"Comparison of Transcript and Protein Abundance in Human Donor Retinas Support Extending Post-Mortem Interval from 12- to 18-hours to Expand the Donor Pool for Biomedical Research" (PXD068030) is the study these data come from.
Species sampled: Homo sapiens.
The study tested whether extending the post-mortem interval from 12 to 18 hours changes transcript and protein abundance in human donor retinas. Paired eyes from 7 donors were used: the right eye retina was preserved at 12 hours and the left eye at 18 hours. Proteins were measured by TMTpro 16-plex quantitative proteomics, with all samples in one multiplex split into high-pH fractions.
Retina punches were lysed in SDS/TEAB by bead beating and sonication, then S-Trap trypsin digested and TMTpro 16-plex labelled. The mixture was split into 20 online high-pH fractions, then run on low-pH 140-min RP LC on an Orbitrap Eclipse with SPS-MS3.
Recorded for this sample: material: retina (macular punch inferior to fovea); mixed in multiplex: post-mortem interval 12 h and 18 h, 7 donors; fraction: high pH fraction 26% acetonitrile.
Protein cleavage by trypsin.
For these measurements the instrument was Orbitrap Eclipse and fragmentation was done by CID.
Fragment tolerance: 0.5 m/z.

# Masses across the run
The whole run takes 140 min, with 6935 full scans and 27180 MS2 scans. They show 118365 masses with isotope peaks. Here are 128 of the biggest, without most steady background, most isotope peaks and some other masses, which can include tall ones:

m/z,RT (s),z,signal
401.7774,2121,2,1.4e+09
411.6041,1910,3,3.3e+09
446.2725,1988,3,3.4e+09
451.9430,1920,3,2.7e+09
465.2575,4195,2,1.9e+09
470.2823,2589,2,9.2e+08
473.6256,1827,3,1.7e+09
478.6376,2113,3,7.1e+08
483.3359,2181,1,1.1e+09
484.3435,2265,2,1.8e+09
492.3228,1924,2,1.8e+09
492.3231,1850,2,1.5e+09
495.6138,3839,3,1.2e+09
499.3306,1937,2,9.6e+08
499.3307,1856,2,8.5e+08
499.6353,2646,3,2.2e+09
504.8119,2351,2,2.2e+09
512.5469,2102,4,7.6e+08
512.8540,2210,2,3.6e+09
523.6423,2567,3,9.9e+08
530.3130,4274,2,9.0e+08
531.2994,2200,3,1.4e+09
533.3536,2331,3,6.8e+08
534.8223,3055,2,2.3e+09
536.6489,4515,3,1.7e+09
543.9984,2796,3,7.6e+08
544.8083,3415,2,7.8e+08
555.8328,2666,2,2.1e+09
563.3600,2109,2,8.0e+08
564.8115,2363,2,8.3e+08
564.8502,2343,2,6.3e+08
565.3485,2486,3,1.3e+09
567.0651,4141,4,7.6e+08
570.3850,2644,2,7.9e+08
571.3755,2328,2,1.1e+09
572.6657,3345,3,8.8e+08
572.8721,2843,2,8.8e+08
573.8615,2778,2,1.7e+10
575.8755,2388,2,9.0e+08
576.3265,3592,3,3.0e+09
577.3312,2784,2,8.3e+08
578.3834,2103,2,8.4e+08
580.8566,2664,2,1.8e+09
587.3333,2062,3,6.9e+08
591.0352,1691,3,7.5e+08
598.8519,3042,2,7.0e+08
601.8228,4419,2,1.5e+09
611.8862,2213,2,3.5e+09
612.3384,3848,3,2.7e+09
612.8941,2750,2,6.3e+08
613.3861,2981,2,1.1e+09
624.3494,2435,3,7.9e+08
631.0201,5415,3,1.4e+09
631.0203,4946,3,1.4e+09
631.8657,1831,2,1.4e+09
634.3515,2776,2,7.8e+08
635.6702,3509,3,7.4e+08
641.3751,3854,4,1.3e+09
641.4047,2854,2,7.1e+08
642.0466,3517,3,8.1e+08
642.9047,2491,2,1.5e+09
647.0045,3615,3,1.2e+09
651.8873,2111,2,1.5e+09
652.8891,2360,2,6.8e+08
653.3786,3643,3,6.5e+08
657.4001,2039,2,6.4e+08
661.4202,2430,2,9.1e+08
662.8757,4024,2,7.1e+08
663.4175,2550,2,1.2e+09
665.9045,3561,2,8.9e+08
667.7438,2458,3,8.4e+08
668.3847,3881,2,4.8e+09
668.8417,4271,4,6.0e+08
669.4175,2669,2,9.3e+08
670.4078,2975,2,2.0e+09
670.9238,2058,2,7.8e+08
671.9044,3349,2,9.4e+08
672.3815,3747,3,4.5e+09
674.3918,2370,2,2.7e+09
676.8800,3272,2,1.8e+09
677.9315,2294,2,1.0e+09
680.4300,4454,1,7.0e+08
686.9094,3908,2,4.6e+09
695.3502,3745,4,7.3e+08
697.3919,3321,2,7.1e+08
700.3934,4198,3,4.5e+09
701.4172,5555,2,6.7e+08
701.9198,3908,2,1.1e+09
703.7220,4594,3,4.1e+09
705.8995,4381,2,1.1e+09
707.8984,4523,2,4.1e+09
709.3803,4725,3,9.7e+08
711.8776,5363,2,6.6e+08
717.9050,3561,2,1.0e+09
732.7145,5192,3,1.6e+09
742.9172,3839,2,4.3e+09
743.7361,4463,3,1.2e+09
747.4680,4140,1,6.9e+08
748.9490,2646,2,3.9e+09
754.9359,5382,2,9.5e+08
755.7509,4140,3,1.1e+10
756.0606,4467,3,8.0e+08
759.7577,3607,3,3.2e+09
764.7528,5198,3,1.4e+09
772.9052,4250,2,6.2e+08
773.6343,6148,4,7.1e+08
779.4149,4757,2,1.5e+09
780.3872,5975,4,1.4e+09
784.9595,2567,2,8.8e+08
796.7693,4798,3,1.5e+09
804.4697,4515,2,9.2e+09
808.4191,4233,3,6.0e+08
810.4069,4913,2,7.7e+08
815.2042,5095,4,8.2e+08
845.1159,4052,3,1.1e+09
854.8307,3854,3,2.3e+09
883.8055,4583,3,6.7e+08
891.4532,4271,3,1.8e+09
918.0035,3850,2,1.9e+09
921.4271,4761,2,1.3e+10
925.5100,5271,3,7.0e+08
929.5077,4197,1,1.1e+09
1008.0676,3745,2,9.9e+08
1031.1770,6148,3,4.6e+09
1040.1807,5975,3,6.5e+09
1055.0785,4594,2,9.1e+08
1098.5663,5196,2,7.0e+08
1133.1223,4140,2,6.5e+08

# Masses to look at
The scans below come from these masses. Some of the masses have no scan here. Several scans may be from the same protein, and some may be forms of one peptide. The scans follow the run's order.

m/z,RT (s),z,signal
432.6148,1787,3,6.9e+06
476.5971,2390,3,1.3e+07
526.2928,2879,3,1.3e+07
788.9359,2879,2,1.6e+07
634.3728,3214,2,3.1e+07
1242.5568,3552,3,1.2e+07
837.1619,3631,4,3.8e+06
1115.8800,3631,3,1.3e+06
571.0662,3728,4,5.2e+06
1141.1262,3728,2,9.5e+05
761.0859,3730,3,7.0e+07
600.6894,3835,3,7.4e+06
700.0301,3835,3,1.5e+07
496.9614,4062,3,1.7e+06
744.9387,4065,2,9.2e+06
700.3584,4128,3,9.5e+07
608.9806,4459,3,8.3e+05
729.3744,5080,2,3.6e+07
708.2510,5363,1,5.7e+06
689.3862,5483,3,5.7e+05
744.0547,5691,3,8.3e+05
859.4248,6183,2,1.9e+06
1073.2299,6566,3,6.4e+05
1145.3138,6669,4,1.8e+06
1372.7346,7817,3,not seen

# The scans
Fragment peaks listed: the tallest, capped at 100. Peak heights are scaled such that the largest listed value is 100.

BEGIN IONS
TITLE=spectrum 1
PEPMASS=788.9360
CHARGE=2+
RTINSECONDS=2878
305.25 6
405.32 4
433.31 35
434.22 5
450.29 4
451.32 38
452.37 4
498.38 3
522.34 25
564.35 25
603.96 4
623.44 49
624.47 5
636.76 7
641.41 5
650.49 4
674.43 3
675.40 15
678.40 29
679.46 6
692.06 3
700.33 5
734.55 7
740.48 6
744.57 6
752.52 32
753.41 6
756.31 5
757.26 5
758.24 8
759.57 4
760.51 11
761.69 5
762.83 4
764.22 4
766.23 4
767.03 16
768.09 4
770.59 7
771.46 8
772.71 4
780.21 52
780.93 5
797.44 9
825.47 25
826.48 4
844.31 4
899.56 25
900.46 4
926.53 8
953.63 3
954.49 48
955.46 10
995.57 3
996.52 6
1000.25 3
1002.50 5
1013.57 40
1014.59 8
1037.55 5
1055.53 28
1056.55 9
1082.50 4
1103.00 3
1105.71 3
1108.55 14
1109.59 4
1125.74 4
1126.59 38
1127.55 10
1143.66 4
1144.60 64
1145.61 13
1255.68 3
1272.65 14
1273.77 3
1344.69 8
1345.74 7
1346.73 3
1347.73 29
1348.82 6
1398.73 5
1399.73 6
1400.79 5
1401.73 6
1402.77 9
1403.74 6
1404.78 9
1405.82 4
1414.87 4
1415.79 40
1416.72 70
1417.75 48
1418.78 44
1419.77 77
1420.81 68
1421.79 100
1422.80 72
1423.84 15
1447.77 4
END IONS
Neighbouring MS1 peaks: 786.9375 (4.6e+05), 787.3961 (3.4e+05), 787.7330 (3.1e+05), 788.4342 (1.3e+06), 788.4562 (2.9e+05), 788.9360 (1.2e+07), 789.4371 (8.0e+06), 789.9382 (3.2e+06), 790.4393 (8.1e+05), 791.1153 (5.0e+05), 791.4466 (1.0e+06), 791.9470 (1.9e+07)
Assigned peaks:
- y7, 1144.60
- p-18^2, 780.21
- y3, 623.44
- b5, 954.49
- y6, 1013.57
- y1, 451.32
- b7, 1126.59
- b1, 433.31
- y4, 752.52
- b3, 678.40
- b6, 1055.53
- b4, 825.47
- y2, 522.34
- b2, 564.35
- y5, 899.56
- b7-18, 1108.55
- y7 isotope, 1145.61
- b7 isotope, 1127.55
- b5 isotope, 955.46
- b6 isotope, 1056.55
- a4, 797.44
- a5, 926.53
- y6 isotope, 1014.59
- y4-18, 734.55
- b3 isotope, 679.46
- y4 isotope, 753.41
- y6-17, 996.52
- y3 isotope, 624.47
- b6-18, 1037.55
- b1 isotope, 434.22
- a1, 405.32
- y5 isotope, 900.46
- y5^2, 450.29
- y1 isotope, 452.37
- b4 isotope, 826.48
- a3, 650.49
- y6-18, 995.57
Peptide candidates:
1. (+304.21)-QMNFETAK(+304.21) (confidence 0.99)
From: Non-selective voltage-gated ion channel VDAC1 (VDAC1, P21796)

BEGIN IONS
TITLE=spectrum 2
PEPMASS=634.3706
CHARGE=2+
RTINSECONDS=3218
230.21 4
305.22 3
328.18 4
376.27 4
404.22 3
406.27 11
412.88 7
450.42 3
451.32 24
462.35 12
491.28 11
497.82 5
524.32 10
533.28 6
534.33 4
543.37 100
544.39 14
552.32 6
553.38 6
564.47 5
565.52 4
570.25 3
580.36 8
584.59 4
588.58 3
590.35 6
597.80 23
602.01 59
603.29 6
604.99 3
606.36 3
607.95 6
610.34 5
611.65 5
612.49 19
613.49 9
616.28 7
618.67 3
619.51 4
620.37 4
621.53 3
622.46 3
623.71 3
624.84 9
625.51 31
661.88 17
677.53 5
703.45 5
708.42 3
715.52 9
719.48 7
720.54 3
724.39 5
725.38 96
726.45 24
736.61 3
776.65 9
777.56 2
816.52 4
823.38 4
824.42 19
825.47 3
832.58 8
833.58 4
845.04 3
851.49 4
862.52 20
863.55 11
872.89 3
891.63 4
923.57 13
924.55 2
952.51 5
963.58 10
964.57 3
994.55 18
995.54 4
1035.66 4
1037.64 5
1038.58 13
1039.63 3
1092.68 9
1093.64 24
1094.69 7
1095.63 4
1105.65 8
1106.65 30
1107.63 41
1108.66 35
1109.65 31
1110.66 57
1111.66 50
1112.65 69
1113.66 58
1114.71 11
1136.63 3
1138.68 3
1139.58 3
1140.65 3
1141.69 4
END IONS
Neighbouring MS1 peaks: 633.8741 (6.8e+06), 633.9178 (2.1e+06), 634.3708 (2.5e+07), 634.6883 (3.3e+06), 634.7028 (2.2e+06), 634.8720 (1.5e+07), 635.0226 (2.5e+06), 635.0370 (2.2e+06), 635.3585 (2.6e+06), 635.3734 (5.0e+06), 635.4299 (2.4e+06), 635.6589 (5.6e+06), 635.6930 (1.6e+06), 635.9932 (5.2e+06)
Assigned peaks:
- y5, 543.37
- b4, 725.38
- p-18^2, 625.51
- b8, 1093.64
- b4 isotope, 726.45
- y8, 862.52
- b5, 824.42
- b7, 994.55
- y5 isotope, 544.39
- b6, 923.57
- b1, 406.27
- y8 isotope, 863.55
- y7, 715.52
- b8 isotope, 1094.69
- b2, 553.38
- b3, 610.34
- y3-17, 328.18
- b7 isotope, 995.54
- b5 isotope, 825.47
- b6 isotope, 924.55
Peptide candidates:
1. (+304.21)-TFGDVVAVR (confidence 0.99)
From: Fatty acid-binding protein, brain (FABP7, O15540)

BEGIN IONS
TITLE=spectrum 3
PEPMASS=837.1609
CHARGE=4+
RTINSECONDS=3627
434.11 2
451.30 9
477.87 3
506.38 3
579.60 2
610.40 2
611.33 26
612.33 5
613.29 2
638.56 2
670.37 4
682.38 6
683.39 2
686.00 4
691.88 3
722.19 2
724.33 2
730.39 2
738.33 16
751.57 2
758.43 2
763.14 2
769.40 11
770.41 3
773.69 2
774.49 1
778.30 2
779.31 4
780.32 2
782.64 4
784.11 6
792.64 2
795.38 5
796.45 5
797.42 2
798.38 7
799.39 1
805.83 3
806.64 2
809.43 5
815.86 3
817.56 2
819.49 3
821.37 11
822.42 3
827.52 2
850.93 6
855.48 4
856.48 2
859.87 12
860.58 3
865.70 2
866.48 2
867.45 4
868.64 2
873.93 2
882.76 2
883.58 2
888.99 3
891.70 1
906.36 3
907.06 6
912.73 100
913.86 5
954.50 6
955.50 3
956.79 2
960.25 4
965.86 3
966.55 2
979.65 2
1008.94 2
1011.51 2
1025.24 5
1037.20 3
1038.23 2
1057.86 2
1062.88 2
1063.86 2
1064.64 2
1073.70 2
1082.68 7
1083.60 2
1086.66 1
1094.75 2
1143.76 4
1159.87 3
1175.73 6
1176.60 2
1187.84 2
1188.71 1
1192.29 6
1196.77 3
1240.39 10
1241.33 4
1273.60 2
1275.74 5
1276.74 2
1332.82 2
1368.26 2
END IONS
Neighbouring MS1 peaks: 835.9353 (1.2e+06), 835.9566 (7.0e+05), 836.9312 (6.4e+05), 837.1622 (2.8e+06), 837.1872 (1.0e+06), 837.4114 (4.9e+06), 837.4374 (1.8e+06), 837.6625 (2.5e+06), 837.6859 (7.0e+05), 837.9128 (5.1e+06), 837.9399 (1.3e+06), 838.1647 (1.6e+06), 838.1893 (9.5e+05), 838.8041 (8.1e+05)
Assigned peaks:
- b21^3, 912.73
- y2, 611.33
- b18^2, 1240.39
- y1, 451.30
- b16^2, 1082.68
- b5, 798.38
- b17^2, 1175.73
- b7, 954.50
- y3, 682.38
- b19^2, 1275.74
- b6, 855.48
- y5, 867.45
- b7 isotope, 955.50
- y13^2, 1037.20
- b21^2, 1368.26
- y3 isotope, 683.39
- b10, 1273.60
- y5 isotope, 868.64
- b6 isotope, 856.48
- b5 isotope, 799.39
Peptide candidates:
1. (+304.21)-GYDSAGVGFDGGNDK(+304.21)DWEANAC(+57.02)K(+304.21) (confidence 0.99)
From: Glutamine--fructose-6-phosphate aminotransferase [isomerizing] 1 (GFPT1, Q06210)

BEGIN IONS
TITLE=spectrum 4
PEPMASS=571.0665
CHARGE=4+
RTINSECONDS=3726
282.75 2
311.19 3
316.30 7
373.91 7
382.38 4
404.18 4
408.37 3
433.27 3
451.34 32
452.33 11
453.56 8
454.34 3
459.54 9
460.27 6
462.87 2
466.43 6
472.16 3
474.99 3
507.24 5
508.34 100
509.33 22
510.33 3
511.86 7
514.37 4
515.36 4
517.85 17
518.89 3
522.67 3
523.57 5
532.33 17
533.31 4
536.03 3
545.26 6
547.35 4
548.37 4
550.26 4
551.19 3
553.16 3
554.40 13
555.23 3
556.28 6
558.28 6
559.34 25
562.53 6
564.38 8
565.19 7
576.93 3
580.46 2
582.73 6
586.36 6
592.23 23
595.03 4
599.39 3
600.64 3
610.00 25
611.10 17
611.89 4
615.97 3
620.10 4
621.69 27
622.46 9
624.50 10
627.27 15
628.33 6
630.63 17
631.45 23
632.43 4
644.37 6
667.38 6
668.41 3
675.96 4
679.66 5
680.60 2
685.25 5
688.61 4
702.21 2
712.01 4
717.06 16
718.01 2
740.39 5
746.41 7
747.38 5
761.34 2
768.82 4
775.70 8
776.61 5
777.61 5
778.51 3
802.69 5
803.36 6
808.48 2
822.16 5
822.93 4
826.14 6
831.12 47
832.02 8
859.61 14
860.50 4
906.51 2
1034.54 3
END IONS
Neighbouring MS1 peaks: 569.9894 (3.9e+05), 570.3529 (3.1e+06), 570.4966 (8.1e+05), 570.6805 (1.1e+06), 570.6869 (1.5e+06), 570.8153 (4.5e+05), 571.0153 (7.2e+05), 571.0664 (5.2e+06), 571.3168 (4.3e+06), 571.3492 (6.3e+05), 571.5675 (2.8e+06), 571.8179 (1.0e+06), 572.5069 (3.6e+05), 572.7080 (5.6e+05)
Assigned peaks:
- y2, 508.34
- b12^2, 831.12
- y1, 451.34
- b8^2, 610.00
- b3, 631.45
- y2 isotope, 509.33
- b2 or y7^2, 532.33
- b6^2, 517.85
- b10^2, 717.06
- y1 isotope, 452.33
- y9^2, 624.50
- b4, 746.41
- b3 isotope, 632.43
- b2-18, 514.37
- b1, 433.27
- b6, 1034.54
- b5, 906.51
Peptide candidates:
1. (+304.21)-QVVDC(+57.02)QLADVNNIGK(+304.21) (confidence 0.99)
From: Cytosol aminopeptidase (LAP3, P28838)

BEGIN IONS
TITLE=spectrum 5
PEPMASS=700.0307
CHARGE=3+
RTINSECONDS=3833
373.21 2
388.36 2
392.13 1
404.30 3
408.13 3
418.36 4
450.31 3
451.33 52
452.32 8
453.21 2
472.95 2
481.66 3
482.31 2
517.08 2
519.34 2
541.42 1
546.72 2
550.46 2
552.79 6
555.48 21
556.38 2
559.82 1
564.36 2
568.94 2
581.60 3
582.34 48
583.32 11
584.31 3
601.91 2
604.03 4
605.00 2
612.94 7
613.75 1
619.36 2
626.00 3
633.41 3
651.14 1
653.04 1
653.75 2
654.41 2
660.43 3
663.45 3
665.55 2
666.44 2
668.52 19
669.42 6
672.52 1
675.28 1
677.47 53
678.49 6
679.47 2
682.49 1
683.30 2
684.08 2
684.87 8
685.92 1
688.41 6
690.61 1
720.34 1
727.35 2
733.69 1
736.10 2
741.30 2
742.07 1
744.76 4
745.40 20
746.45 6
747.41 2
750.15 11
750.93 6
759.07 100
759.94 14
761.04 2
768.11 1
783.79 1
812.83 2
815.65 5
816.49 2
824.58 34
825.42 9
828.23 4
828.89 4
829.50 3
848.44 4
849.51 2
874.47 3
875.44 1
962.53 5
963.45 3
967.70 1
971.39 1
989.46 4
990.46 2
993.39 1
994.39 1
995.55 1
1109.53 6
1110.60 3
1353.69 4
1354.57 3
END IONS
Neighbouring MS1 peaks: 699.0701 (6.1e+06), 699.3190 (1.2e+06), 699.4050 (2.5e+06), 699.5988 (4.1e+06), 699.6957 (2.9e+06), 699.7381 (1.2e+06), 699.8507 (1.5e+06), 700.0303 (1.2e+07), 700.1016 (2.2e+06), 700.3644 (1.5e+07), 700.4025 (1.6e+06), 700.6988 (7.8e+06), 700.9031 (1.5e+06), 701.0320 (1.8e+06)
Assigned peaks:
- b10^2, 759.07
- b9^2, 677.47
- y1, 451.33
- y2, 582.34
- b11^2, 824.58
- b7^2, 555.48
- y3, 745.40
- b9-18^2, 668.52
- b10-18^2, 750.15
- y2 isotope, 583.32
- y1 isotope, 452.32
- b8^2, 612.94
- b7, 1109.53
- y3 isotope, 746.45
- b6, 962.53
- b5, 848.44
- y5, 989.46
- b1, 418.36
- b9, 1353.69
- b7 isotope, 1110.60
- b3, 633.41
- y4, 874.47
- y7^2, 626.00
- b6 isotope, 963.45
- b9 isotope, 1354.57
- y5 isotope, 990.46
- b5 isotope, 849.51
- y4 isotope, 875.44
Peptide candidates:
1. (+304.21)-LTNSQNFDEYMK(+304.21) (confidence 0.99)
From: Fatty acid-binding protein, brain (FABP7, O15540)

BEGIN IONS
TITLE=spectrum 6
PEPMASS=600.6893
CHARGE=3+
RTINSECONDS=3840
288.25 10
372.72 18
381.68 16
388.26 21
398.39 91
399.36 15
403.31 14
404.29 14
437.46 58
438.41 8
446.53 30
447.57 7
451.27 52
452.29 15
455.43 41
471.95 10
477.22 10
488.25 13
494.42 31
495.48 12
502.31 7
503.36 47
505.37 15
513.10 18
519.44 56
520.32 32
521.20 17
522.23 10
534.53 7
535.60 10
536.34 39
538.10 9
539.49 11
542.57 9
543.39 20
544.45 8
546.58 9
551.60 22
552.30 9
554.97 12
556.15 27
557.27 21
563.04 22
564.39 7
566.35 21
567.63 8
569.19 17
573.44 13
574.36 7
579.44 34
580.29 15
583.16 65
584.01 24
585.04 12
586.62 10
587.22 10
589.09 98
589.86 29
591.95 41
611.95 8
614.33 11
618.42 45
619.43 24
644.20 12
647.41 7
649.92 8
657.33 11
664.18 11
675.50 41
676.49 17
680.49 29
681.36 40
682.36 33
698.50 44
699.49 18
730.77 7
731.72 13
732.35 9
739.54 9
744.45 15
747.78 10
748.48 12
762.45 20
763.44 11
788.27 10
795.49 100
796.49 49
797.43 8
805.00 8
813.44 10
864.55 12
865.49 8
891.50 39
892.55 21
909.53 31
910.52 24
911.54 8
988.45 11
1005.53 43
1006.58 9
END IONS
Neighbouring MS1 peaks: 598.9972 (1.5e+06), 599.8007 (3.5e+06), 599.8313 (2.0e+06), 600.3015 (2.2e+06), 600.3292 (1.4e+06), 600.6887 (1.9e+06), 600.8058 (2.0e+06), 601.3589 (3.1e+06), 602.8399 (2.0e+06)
Assigned peaks:
- y7, 795.49
- y7^2, 398.39
- b2, 519.44
- y7 isotope, 796.49
- b7^2, 503.36
- b3, 618.42
- y6, 698.50
- b7, 1005.53
- b4, 675.50
- y11^2, 591.95
- y8^2, 455.43
- b6, 891.50
- b7-18^2, 494.42
- y8, 909.53
- y6-18, 680.49
- b3 isotope, 619.43
- b6 isotope, 892.55
- b5, 762.45
- y6 isotope, 699.49
- b4 isotope, 676.49
- b5-18, 744.45
- y4, 488.25
- b5 isotope, 763.44
- b13^2, 813.44
- y2, 288.25
- b7 isotope, 1006.58
- b2-17, 502.31
- a4, 647.41
Peptide candidates:
1. (+304.21)-TLVGSENPPLTVIR (confidence 0.99)
From: Ras GTPase-activating-like protein IQGAP2 (IQGAP2, Q13576)

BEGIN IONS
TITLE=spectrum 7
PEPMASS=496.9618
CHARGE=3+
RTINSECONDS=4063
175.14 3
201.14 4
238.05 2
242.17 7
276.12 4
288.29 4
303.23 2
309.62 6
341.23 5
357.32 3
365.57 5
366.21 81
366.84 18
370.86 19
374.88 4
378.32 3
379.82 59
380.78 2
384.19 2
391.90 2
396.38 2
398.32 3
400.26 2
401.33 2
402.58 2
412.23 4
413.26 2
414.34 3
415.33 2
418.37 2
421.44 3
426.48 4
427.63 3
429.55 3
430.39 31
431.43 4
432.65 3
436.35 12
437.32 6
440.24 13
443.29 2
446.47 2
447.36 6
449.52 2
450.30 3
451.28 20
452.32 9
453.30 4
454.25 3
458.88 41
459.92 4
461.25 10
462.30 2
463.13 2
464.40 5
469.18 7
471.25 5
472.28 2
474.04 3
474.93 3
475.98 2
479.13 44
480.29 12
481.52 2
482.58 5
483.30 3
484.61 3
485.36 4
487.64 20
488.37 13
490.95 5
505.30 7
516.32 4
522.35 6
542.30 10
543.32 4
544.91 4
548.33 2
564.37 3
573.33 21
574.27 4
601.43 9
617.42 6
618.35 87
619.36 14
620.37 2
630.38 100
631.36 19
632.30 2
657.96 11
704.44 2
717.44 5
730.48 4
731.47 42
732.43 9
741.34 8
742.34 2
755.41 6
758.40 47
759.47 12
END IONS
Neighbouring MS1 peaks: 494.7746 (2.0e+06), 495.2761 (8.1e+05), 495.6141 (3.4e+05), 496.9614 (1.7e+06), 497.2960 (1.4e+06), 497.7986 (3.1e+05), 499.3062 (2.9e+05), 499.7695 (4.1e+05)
Assigned peaks:
- y6, 630.38
- b3, 618.35
- b4^2, 366.21
- y7^2, 379.82
- y7, 758.40
- b4, 731.47
- b6^2, 458.88
- b5^2, 430.39
- y5, 573.33
- b7^2, 487.64
- y7-18^2, 370.86
- y6 isotope, 631.36
- b3 isotope, 619.36
- y7 isotope, 759.47
- y8^2, 436.35
- b10^2, 657.96
- b9^2, 601.43
- b4 isotope, 732.43
- b2, 505.30
- y4, 516.32
- y2, 288.29
- y5 isotope, 574.27
- y1, 175.14
- y3, 401.33
Peptide candidates:
1. (+304.21)-AELLQGGDLLR (confidence 0.99)
From: Vesicle transport protein SEC20 (BNIP1, Q12981)

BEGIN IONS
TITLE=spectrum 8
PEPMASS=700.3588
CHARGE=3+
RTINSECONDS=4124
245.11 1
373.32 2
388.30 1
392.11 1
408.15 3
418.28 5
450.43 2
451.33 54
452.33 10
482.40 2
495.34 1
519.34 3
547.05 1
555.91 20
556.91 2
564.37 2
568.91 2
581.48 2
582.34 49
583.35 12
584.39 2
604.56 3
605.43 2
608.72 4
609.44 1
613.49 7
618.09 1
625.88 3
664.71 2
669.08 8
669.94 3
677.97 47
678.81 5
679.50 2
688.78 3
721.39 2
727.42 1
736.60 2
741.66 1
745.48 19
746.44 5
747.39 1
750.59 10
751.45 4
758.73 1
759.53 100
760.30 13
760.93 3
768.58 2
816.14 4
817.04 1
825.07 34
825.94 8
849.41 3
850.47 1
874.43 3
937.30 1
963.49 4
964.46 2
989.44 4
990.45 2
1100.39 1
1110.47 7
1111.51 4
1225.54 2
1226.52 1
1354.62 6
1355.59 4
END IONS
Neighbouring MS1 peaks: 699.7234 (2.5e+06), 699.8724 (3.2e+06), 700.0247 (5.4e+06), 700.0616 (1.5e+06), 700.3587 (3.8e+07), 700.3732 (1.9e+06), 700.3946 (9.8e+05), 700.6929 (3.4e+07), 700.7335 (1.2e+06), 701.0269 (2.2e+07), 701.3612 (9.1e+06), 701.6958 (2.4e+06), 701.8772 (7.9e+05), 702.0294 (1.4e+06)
Against scan 5, this peptide measures about 0.98 Da heavier. Shared peaks include scan 5's b10^2, b11^2, y1, y2, y3, y4, y5 and y7^2.
Assigned peaks:
- b10^2, 759.53
- y1, 451.33
- y2, 582.34
- b9^2, 677.97
- b11^2, 825.07
- b7^2, 555.91
- y3, 745.48
- y2 isotope, 583.35
- b10-18^2, 750.59
- y1 isotope, 452.33
- b9-18^2, 669.08
- b7, 1110.47
- b8^2, 613.49
- b9, 1354.62
- y3 isotope, 746.44
- b1, 418.28
- b9 isotope, 1355.59
- y5, 989.44
- b6, 963.49
- b7 isotope, 1111.51
- b5, 849.41
- b2, 519.34
- y4, 874.43
- y7^2, 625.88
- b6^2, 482.40
- y3^2, 373.32
- y5 isotope, 990.45
- b8, 1225.54
- b6 isotope, 964.46
- b5 isotope, 850.47
- b8 isotope, 1226.52
Peptide candidates:
1. (+304.21)-LTN(+0.98)SQNFDEYMK(+304.21) (confidence 0.90)
From: Fatty acid-binding protein, brain (FABP7, O15540)

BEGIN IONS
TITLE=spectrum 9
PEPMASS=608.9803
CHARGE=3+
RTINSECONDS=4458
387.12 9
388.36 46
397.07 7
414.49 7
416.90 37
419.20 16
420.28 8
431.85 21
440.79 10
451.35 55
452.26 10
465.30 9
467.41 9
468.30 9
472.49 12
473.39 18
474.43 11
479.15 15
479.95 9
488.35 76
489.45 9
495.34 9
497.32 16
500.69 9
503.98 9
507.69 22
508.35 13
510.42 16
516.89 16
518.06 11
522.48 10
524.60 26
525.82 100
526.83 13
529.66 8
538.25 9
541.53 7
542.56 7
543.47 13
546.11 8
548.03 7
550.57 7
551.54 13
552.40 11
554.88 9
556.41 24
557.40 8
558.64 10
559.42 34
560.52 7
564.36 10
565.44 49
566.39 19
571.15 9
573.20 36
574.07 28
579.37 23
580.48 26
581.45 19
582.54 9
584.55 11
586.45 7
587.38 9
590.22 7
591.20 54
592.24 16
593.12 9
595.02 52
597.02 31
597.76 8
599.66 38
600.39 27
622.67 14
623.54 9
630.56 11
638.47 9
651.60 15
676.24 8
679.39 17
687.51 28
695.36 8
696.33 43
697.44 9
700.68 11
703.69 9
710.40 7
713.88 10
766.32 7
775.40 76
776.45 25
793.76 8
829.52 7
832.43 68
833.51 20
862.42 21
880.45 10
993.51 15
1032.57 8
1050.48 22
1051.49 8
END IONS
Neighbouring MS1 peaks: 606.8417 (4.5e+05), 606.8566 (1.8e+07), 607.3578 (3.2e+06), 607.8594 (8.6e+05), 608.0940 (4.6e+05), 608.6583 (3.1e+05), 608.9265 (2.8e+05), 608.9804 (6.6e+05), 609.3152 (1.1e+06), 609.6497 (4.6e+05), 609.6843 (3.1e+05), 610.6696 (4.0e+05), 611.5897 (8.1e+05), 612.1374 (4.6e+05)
Assigned peaks:
- b7^2, 525.82
- b6-18^2, 488.35
- y6, 775.40
- y7, 832.43
- y10^2, 565.44
- y6^2, 388.36
- b3, 696.33
- y7^2, 416.90
- y6 isotope, 776.45
- y4, 579.37
- b7, 1050.48
- b5-18, 862.42
- y7 isotope, 833.51
- y8^2, 473.39
- y9^2 or b7-18^2, 516.89
- y3, 419.20
- b6^2, 497.32
- b6, 993.51
- b5, 880.45
- b3 isotope, 697.44
- b7 isotope, 1051.49
- y9, 1032.57
- b1, 420.28
Peptide candidates:
1. (+304.21)-DFEPSLGPVC(+57.02)PFR (confidence 0.99)
From: Decorin (DCN, P07585)

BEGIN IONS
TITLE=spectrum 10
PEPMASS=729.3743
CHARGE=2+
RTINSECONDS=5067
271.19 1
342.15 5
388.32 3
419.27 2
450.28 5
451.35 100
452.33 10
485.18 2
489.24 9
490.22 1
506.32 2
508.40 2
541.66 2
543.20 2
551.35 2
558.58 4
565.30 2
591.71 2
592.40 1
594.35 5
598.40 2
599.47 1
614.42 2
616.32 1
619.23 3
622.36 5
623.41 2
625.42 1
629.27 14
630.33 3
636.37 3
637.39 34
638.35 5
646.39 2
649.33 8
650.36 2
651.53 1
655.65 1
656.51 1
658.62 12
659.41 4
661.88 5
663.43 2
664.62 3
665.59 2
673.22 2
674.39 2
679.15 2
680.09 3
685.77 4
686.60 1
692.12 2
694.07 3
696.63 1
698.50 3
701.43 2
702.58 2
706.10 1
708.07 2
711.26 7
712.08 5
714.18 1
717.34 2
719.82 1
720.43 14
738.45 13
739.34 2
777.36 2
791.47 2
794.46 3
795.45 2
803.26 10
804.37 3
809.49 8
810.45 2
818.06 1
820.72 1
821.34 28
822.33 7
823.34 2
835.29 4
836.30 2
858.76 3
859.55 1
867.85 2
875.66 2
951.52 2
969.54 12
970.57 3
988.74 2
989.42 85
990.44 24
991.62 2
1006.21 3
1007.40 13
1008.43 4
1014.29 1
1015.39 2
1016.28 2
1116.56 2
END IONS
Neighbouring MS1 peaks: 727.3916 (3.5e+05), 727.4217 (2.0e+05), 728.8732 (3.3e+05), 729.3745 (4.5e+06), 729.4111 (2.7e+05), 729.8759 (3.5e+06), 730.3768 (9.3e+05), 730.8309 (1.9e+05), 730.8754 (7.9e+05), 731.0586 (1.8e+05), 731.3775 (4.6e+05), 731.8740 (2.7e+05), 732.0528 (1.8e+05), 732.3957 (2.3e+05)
Assigned peaks:
- y1, 451.35
- b8-18, 989.42
- y2, 637.39
- b7, 821.34
- b8-18 isotope, 990.44
- y3, 738.45
- b8, 1007.40
- y5, 969.54
- y1 isotope, 452.33
- b7-18, 803.26
- b4, 489.24
- y4, 809.49
- b5, 649.33
- b7 isotope, 822.33
- b3, 342.15
- y2 isotope, 638.35
- y7^2, 594.35
- b8 isotope, 1008.43
- b7-18 isotope, 804.37
- y5 isotope, 970.57
- b5 isotope, 650.36
- y3 isotope, 739.34
- y5-18, 951.52
- y4 isotope, 810.45
- b4 isotope, 490.22
Peptide candidates:
1. (+42.01)-VEAFC(+57.02)ATWK(+304.21) (confidence 0.99)
From: Fatty acid-binding protein, brain (FABP7, O15540)

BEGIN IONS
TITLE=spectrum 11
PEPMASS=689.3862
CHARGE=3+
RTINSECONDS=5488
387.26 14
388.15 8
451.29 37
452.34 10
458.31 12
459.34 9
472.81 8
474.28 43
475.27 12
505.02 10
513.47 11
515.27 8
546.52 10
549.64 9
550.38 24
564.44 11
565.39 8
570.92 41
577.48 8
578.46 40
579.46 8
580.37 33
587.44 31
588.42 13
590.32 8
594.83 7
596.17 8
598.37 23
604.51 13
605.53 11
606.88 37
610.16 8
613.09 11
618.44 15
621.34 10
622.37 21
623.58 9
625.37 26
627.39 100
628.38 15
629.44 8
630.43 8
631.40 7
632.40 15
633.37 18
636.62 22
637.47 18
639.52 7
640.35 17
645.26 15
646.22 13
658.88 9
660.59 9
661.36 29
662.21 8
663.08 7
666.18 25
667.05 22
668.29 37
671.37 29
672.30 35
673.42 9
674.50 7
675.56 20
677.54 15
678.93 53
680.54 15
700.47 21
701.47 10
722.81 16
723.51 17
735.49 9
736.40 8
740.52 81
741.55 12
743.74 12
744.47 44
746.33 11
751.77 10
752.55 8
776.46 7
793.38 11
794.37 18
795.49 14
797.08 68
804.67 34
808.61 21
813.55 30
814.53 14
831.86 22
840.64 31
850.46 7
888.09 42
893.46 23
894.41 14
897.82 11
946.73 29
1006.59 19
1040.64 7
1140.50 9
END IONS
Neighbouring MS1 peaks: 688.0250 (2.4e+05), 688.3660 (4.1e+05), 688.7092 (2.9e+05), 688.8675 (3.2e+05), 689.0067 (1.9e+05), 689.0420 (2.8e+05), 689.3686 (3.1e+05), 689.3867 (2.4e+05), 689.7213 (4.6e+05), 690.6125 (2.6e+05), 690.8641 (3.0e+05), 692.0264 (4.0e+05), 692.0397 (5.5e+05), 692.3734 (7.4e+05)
Assigned peaks:
- b8^2, 627.39
- b10^2, 740.52
- b11^2, 797.08
- y4, 474.28
- b13-18^2, 888.09
- b7^2, 570.92
- y10^2, 578.46
- y5, 587.44
- b12^2, 840.64
- y7, 813.55
- b14^2, 946.73
- a3, 625.37
- b5-18, 893.46
- y6, 700.47
- y3, 387.26
- y7 isotope, 814.53
- b5-18 isotope, 894.41
- y5 isotope, 588.42
- y4 isotope, 475.27
- y6 isotope, 701.47
- b7, 1140.50
Peptide candidates:
1. (+304.21)-YQGEENDIILLSLVR (confidence 0.90)
From: NFX1-type zinc finger-containing protein 1 (ZNFX1, Q9P2E3)

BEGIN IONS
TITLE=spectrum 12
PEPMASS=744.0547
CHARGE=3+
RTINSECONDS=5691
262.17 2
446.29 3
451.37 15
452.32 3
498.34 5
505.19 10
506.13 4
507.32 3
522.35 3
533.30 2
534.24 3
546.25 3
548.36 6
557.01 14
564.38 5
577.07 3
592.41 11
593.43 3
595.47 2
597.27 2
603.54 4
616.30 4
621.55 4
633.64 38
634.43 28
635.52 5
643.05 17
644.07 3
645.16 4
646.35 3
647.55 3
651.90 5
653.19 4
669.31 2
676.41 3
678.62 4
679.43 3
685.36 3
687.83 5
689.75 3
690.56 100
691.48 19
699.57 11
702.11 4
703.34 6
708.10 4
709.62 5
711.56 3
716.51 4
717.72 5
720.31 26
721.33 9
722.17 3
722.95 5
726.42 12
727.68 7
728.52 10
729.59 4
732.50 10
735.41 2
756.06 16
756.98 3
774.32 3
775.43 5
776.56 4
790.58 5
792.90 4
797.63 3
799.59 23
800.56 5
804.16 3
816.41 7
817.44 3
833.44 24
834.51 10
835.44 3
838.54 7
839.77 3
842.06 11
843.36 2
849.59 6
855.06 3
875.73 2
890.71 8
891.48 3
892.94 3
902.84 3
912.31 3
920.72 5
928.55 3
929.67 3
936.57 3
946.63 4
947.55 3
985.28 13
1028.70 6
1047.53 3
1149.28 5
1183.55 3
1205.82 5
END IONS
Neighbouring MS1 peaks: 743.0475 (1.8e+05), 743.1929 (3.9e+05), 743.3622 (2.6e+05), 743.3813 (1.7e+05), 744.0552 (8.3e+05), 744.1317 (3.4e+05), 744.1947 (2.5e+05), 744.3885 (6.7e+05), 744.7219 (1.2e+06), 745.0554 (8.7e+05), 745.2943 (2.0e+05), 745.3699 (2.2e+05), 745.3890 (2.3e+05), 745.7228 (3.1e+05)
Assigned peaks:
- b10-18^2, 690.56
- b9-18^2, 633.64
- y6, 720.31
- y7, 833.44
- b12^2, 799.59
- b9^2, 643.05
- b11^2, 756.06
- b7^2, 557.01
- b15^2, 985.28
- b8^2, 592.41
- b10^2, 699.57
- y4, 505.19
- y7 isotope, 834.51
- y6 isotope, 721.33
- y6-17, 703.34
- y4 isotope, 506.13
- y9, 1047.53
- b8, 1183.55
- y2, 262.17
Peptide candidates:
1. (+304.21)-DTIYSEVATLISQNESR (confidence 0.99)
From: Pericentriolar material 1 protein (PCM1, Q15154)

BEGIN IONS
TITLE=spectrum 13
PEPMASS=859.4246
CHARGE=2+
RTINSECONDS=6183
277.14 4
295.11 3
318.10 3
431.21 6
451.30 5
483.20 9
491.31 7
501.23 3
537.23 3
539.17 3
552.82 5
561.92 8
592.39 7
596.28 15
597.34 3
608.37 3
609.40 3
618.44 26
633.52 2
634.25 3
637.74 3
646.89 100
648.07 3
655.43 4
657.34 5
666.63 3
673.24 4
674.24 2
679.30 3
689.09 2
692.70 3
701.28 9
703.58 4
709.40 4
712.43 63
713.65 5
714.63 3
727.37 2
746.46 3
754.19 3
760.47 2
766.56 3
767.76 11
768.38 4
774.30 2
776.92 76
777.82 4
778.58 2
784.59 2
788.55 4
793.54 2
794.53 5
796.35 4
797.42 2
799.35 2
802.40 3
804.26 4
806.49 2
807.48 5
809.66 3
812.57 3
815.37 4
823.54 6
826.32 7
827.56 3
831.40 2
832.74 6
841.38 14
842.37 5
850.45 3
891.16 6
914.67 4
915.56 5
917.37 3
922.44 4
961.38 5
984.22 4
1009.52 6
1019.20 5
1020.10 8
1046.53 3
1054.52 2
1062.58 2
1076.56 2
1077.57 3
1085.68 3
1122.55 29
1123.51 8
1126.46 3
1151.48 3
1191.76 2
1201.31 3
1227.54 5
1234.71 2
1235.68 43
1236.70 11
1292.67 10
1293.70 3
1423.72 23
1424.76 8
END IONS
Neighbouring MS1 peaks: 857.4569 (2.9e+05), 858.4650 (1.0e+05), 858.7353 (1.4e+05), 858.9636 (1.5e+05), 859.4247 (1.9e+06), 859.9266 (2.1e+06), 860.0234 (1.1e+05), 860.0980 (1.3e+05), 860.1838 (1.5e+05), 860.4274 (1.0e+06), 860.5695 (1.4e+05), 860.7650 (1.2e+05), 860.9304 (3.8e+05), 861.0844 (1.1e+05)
Assigned peaks:
- b8, 1235.68
- b7, 1122.55
- b10, 1423.72
- y5, 596.28
- b8 isotope, 1236.70
- b9, 1292.67
- y4, 483.20
- b10 isotope, 1424.76
- b7 isotope, 1123.51
- b1, 491.31
- b2, 592.39
- b6, 1009.52
- y11, 1227.54
- b4, 807.48
- y2-18, 277.14
- y7, 796.35
- y6, 709.40
- b5, 922.44
- y2, 295.11
- b9 isotope, 1293.70
- y5 isotope, 597.34
- y10, 1126.46
- b3, 679.30
- y7 isotope, 797.42
Peptide candidates:
1. (+304.21)-WTSQDSLLGMEF (confidence 0.99)
From: Fatty acid synthase (FASN, P49327)

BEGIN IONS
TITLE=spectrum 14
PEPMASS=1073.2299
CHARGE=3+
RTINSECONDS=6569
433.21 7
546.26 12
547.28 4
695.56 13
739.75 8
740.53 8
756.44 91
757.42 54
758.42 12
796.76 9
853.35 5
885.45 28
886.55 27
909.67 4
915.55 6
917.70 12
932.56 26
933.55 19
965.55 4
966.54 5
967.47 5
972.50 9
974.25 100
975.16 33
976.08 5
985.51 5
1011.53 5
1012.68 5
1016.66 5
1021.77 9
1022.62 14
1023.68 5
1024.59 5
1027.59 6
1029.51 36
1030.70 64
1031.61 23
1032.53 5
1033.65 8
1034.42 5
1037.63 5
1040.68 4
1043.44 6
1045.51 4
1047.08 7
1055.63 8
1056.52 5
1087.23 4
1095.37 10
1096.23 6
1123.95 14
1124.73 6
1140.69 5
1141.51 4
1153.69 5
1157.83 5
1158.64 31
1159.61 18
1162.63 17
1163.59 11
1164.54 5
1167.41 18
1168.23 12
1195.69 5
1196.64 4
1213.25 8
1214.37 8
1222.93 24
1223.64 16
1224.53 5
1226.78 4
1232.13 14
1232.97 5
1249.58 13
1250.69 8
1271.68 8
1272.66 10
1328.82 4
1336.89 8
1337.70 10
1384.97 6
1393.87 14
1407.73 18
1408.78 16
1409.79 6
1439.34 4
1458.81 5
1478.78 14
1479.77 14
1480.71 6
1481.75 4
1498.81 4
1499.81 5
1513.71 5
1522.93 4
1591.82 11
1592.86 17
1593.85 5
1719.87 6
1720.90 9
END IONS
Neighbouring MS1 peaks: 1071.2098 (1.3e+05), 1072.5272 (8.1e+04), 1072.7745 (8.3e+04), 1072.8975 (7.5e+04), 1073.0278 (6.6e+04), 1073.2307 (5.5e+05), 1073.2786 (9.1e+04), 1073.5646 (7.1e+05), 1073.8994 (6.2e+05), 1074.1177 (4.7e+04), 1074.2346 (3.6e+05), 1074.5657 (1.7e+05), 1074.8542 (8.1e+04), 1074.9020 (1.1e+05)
Assigned peaks:
- b16^2, 974.25
- y6, 756.44
- b17^2, 1030.70
- y6 isotope, 757.42
- y9, 1029.51
- y10, 1158.64
- y7, 885.45
- b6, 932.56
- b6 isotope, 933.55
- y10 isotope, 1159.61
- b20^2, 1167.41
- b11, 1407.73
- b8, 1162.63
- b11 isotope, 1408.78
- b12 isotope, 1479.77
- b12, 1478.78
- b19^2, 1123.95
- b21^2, 1232.13
- b9, 1249.58
- y4, 546.26
- b15^2, 917.70
- b13, 1591.82
- b8 isotope, 1163.59
- b18^2, 1095.37
- y8, 972.50
- b13^2, 796.76
- b17-18^2, 1021.77
- b23^2, 1336.89
- y11, 1271.68
- b7, 1033.65
- y3, 433.21
- b6-17, 915.55
- b14, 1719.87
- y9-18, 1011.53
- b7-17, 1016.66
- y4 isotope, 547.28
- y13, 1498.81
Peptide candidates:
1. (+304.21)-ADLNTITESSAALQNLIEGSEPILEER (confidence 0.99)
From: Utrophin (UTRN, P46939)

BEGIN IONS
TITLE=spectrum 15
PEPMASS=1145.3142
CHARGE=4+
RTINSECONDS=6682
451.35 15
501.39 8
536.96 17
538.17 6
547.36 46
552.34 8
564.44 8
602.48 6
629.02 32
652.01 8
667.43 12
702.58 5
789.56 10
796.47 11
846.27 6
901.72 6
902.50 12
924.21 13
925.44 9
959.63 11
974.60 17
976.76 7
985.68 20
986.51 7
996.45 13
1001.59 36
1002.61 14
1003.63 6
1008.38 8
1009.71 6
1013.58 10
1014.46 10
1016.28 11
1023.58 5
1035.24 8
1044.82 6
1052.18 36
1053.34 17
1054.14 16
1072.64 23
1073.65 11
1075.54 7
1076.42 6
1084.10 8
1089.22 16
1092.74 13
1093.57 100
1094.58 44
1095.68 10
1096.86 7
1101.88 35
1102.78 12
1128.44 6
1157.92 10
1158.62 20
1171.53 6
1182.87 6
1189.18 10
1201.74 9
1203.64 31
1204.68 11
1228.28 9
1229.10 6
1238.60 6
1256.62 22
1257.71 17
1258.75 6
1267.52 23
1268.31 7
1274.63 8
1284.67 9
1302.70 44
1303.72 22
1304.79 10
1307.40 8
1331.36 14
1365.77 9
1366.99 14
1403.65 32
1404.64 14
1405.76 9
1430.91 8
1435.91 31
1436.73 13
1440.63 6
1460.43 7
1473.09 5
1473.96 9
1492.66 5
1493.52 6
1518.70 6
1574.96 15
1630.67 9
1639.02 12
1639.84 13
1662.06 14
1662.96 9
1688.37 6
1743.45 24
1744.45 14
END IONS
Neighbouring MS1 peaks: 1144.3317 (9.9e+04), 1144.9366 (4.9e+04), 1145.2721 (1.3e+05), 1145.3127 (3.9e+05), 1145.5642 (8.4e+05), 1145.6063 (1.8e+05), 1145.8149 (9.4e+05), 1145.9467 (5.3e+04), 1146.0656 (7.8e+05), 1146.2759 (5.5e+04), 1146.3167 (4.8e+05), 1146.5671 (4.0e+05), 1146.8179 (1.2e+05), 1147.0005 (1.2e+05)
Assigned peaks:
- y7, 1093.57
- y7^2, 547.36
- y7 isotope, 1094.58
- b9, 1302.70
- b6, 1001.59
- b17^2, 1052.18
- b18^2, 1101.88
- y9, 1403.65
- y8^2, 629.02
- b8, 1203.64
- b30^2, 1743.45
- b7, 1072.64
- b9 isotope, 1303.72
- y8, 1256.62
- y8 isotope, 1257.71
- y14^2, 974.60
- y17^2, 1089.22
- y1, 451.35
- y27^2, 1574.96
- y23^2, 1366.99
- y9 isotope, 1404.64
- b6 isotope, 1002.61
- b29^2, 1662.06
- y22^2, 1331.36
- y6, 996.45
- b18-18^2, 1092.74
- y28^2, 1639.02
- b5, 902.50
- y3, 667.43
- b7 isotope, 1073.65
- y4, 796.47
- b8 isotope, 1204.68
- y19^2, 1189.18
- b4, 789.56
- y5, 925.44
- b20^2, 1201.74
- b21-18^2, 1228.28
- b9-18, 1284.67
- b23-18^2, 1307.40
- b10, 1430.91
- y2, 552.34
- y7-18, 1075.54
- y10, 1518.70
- y29^2, 1688.37
- y7-18 isotope, 1076.42
- y9^2, 702.58
Peptide candidates:
1. (+304.21)-QLQDLVAMVQDDDAAQGVISASASNLDDFYPAEEDTK(+304.21) (confidence 0.99)
From: Pericentriolar material 1 protein (PCM1, Q15154)

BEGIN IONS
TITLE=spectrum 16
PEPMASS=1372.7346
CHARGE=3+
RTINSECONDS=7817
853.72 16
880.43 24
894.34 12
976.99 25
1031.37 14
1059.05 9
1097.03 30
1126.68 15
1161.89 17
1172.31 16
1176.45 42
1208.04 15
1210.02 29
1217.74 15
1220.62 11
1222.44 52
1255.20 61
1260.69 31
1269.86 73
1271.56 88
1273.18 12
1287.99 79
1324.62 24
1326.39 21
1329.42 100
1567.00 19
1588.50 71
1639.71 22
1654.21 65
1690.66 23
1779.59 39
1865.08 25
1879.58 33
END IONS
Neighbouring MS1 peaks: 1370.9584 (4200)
Assigned peaks: no assignments
Peptide candidates: no peptide assigned

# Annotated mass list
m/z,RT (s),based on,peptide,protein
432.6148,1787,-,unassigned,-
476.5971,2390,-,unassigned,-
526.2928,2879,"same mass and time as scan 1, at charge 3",(+304.21)-QMNFETAK(+304.21),VDAC1
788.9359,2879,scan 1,(+304.21)-QMNFETAK(+304.21),VDAC1
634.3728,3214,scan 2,(+304.21)-TFGDVVAVR,FABP7
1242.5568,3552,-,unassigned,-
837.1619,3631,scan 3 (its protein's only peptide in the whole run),(+304.21)-GYDSAGVGFDGGNDK(+304.21)DWEANAC(+57.02)K(+304.21),GFPT1 (rests on one peptide)
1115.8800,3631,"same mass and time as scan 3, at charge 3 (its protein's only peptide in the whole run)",(+304.21)-GYDSAGVGFDGGNDK(+304.21)DWEANAC(+57.02)K(+304.21),GFPT1 (rests on one peptide)
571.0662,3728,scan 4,(+304.21)-QVVDC(+57.02)QLADVNNIGK(+304.21),LAP3
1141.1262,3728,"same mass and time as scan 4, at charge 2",(+304.21)-QVVDC(+57.02)QLADVNNIGK(+304.21),LAP3
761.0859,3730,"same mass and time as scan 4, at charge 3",(+304.21)-QVVDC(+57.02)QLADVNNIGK(+304.21),LAP3
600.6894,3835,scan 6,(+304.21)-TLVGSENPPLTVIR,IQGAP2
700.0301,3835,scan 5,(+304.21)-LTNSQNFDEYMK(+304.21),FABP7
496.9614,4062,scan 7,(+304.21)-AELLQGGDLLR,BNIP1
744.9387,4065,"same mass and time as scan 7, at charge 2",(+304.21)-AELLQGGDLLR,BNIP1
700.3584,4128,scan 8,(+304.21)-LTN(+0.98)SQNFDEYMK(+304.21),FABP7
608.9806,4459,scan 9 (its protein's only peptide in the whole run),(+304.21)-DFEPSLGPVC(+57.02)PFR,DCN (rests on one peptide)
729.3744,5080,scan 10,(+42.01)-VEAFC(+57.02)ATWK(+304.21),FABP7
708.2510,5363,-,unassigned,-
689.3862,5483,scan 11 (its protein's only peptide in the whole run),(+304.21)-YQGEENDIILLSLVR,ZNFX1 (rests on one peptide)
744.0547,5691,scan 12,(+304.21)-DTIYSEVATLISQNESR,PCM1
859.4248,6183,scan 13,(+304.21)-WTSQDSLLGMEF,FASN
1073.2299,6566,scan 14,(+304.21)-ADLNTITESSAALQNLIEGSEPILEER,UTRN
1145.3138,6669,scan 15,(+304.21)-QLQDLVAMVQDDDAAQGVISASASNLDDFYPAEEDTK(+304.21),PCM1
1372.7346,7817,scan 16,unassigned,-

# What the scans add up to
- Scans 2, 5, 8 and 10: 3 peptides of Fatty acid-binding protein, brain (FABP7, O15540). These scans cover residues 2-22 and 119-127 of its 132 residues.
- Scans 12 and 15: 2 peptides of Pericentriolar material 1 protein (PCM1, Q15154). These scans cover residues 671-707 and 1383-1399 of its 2024 residues.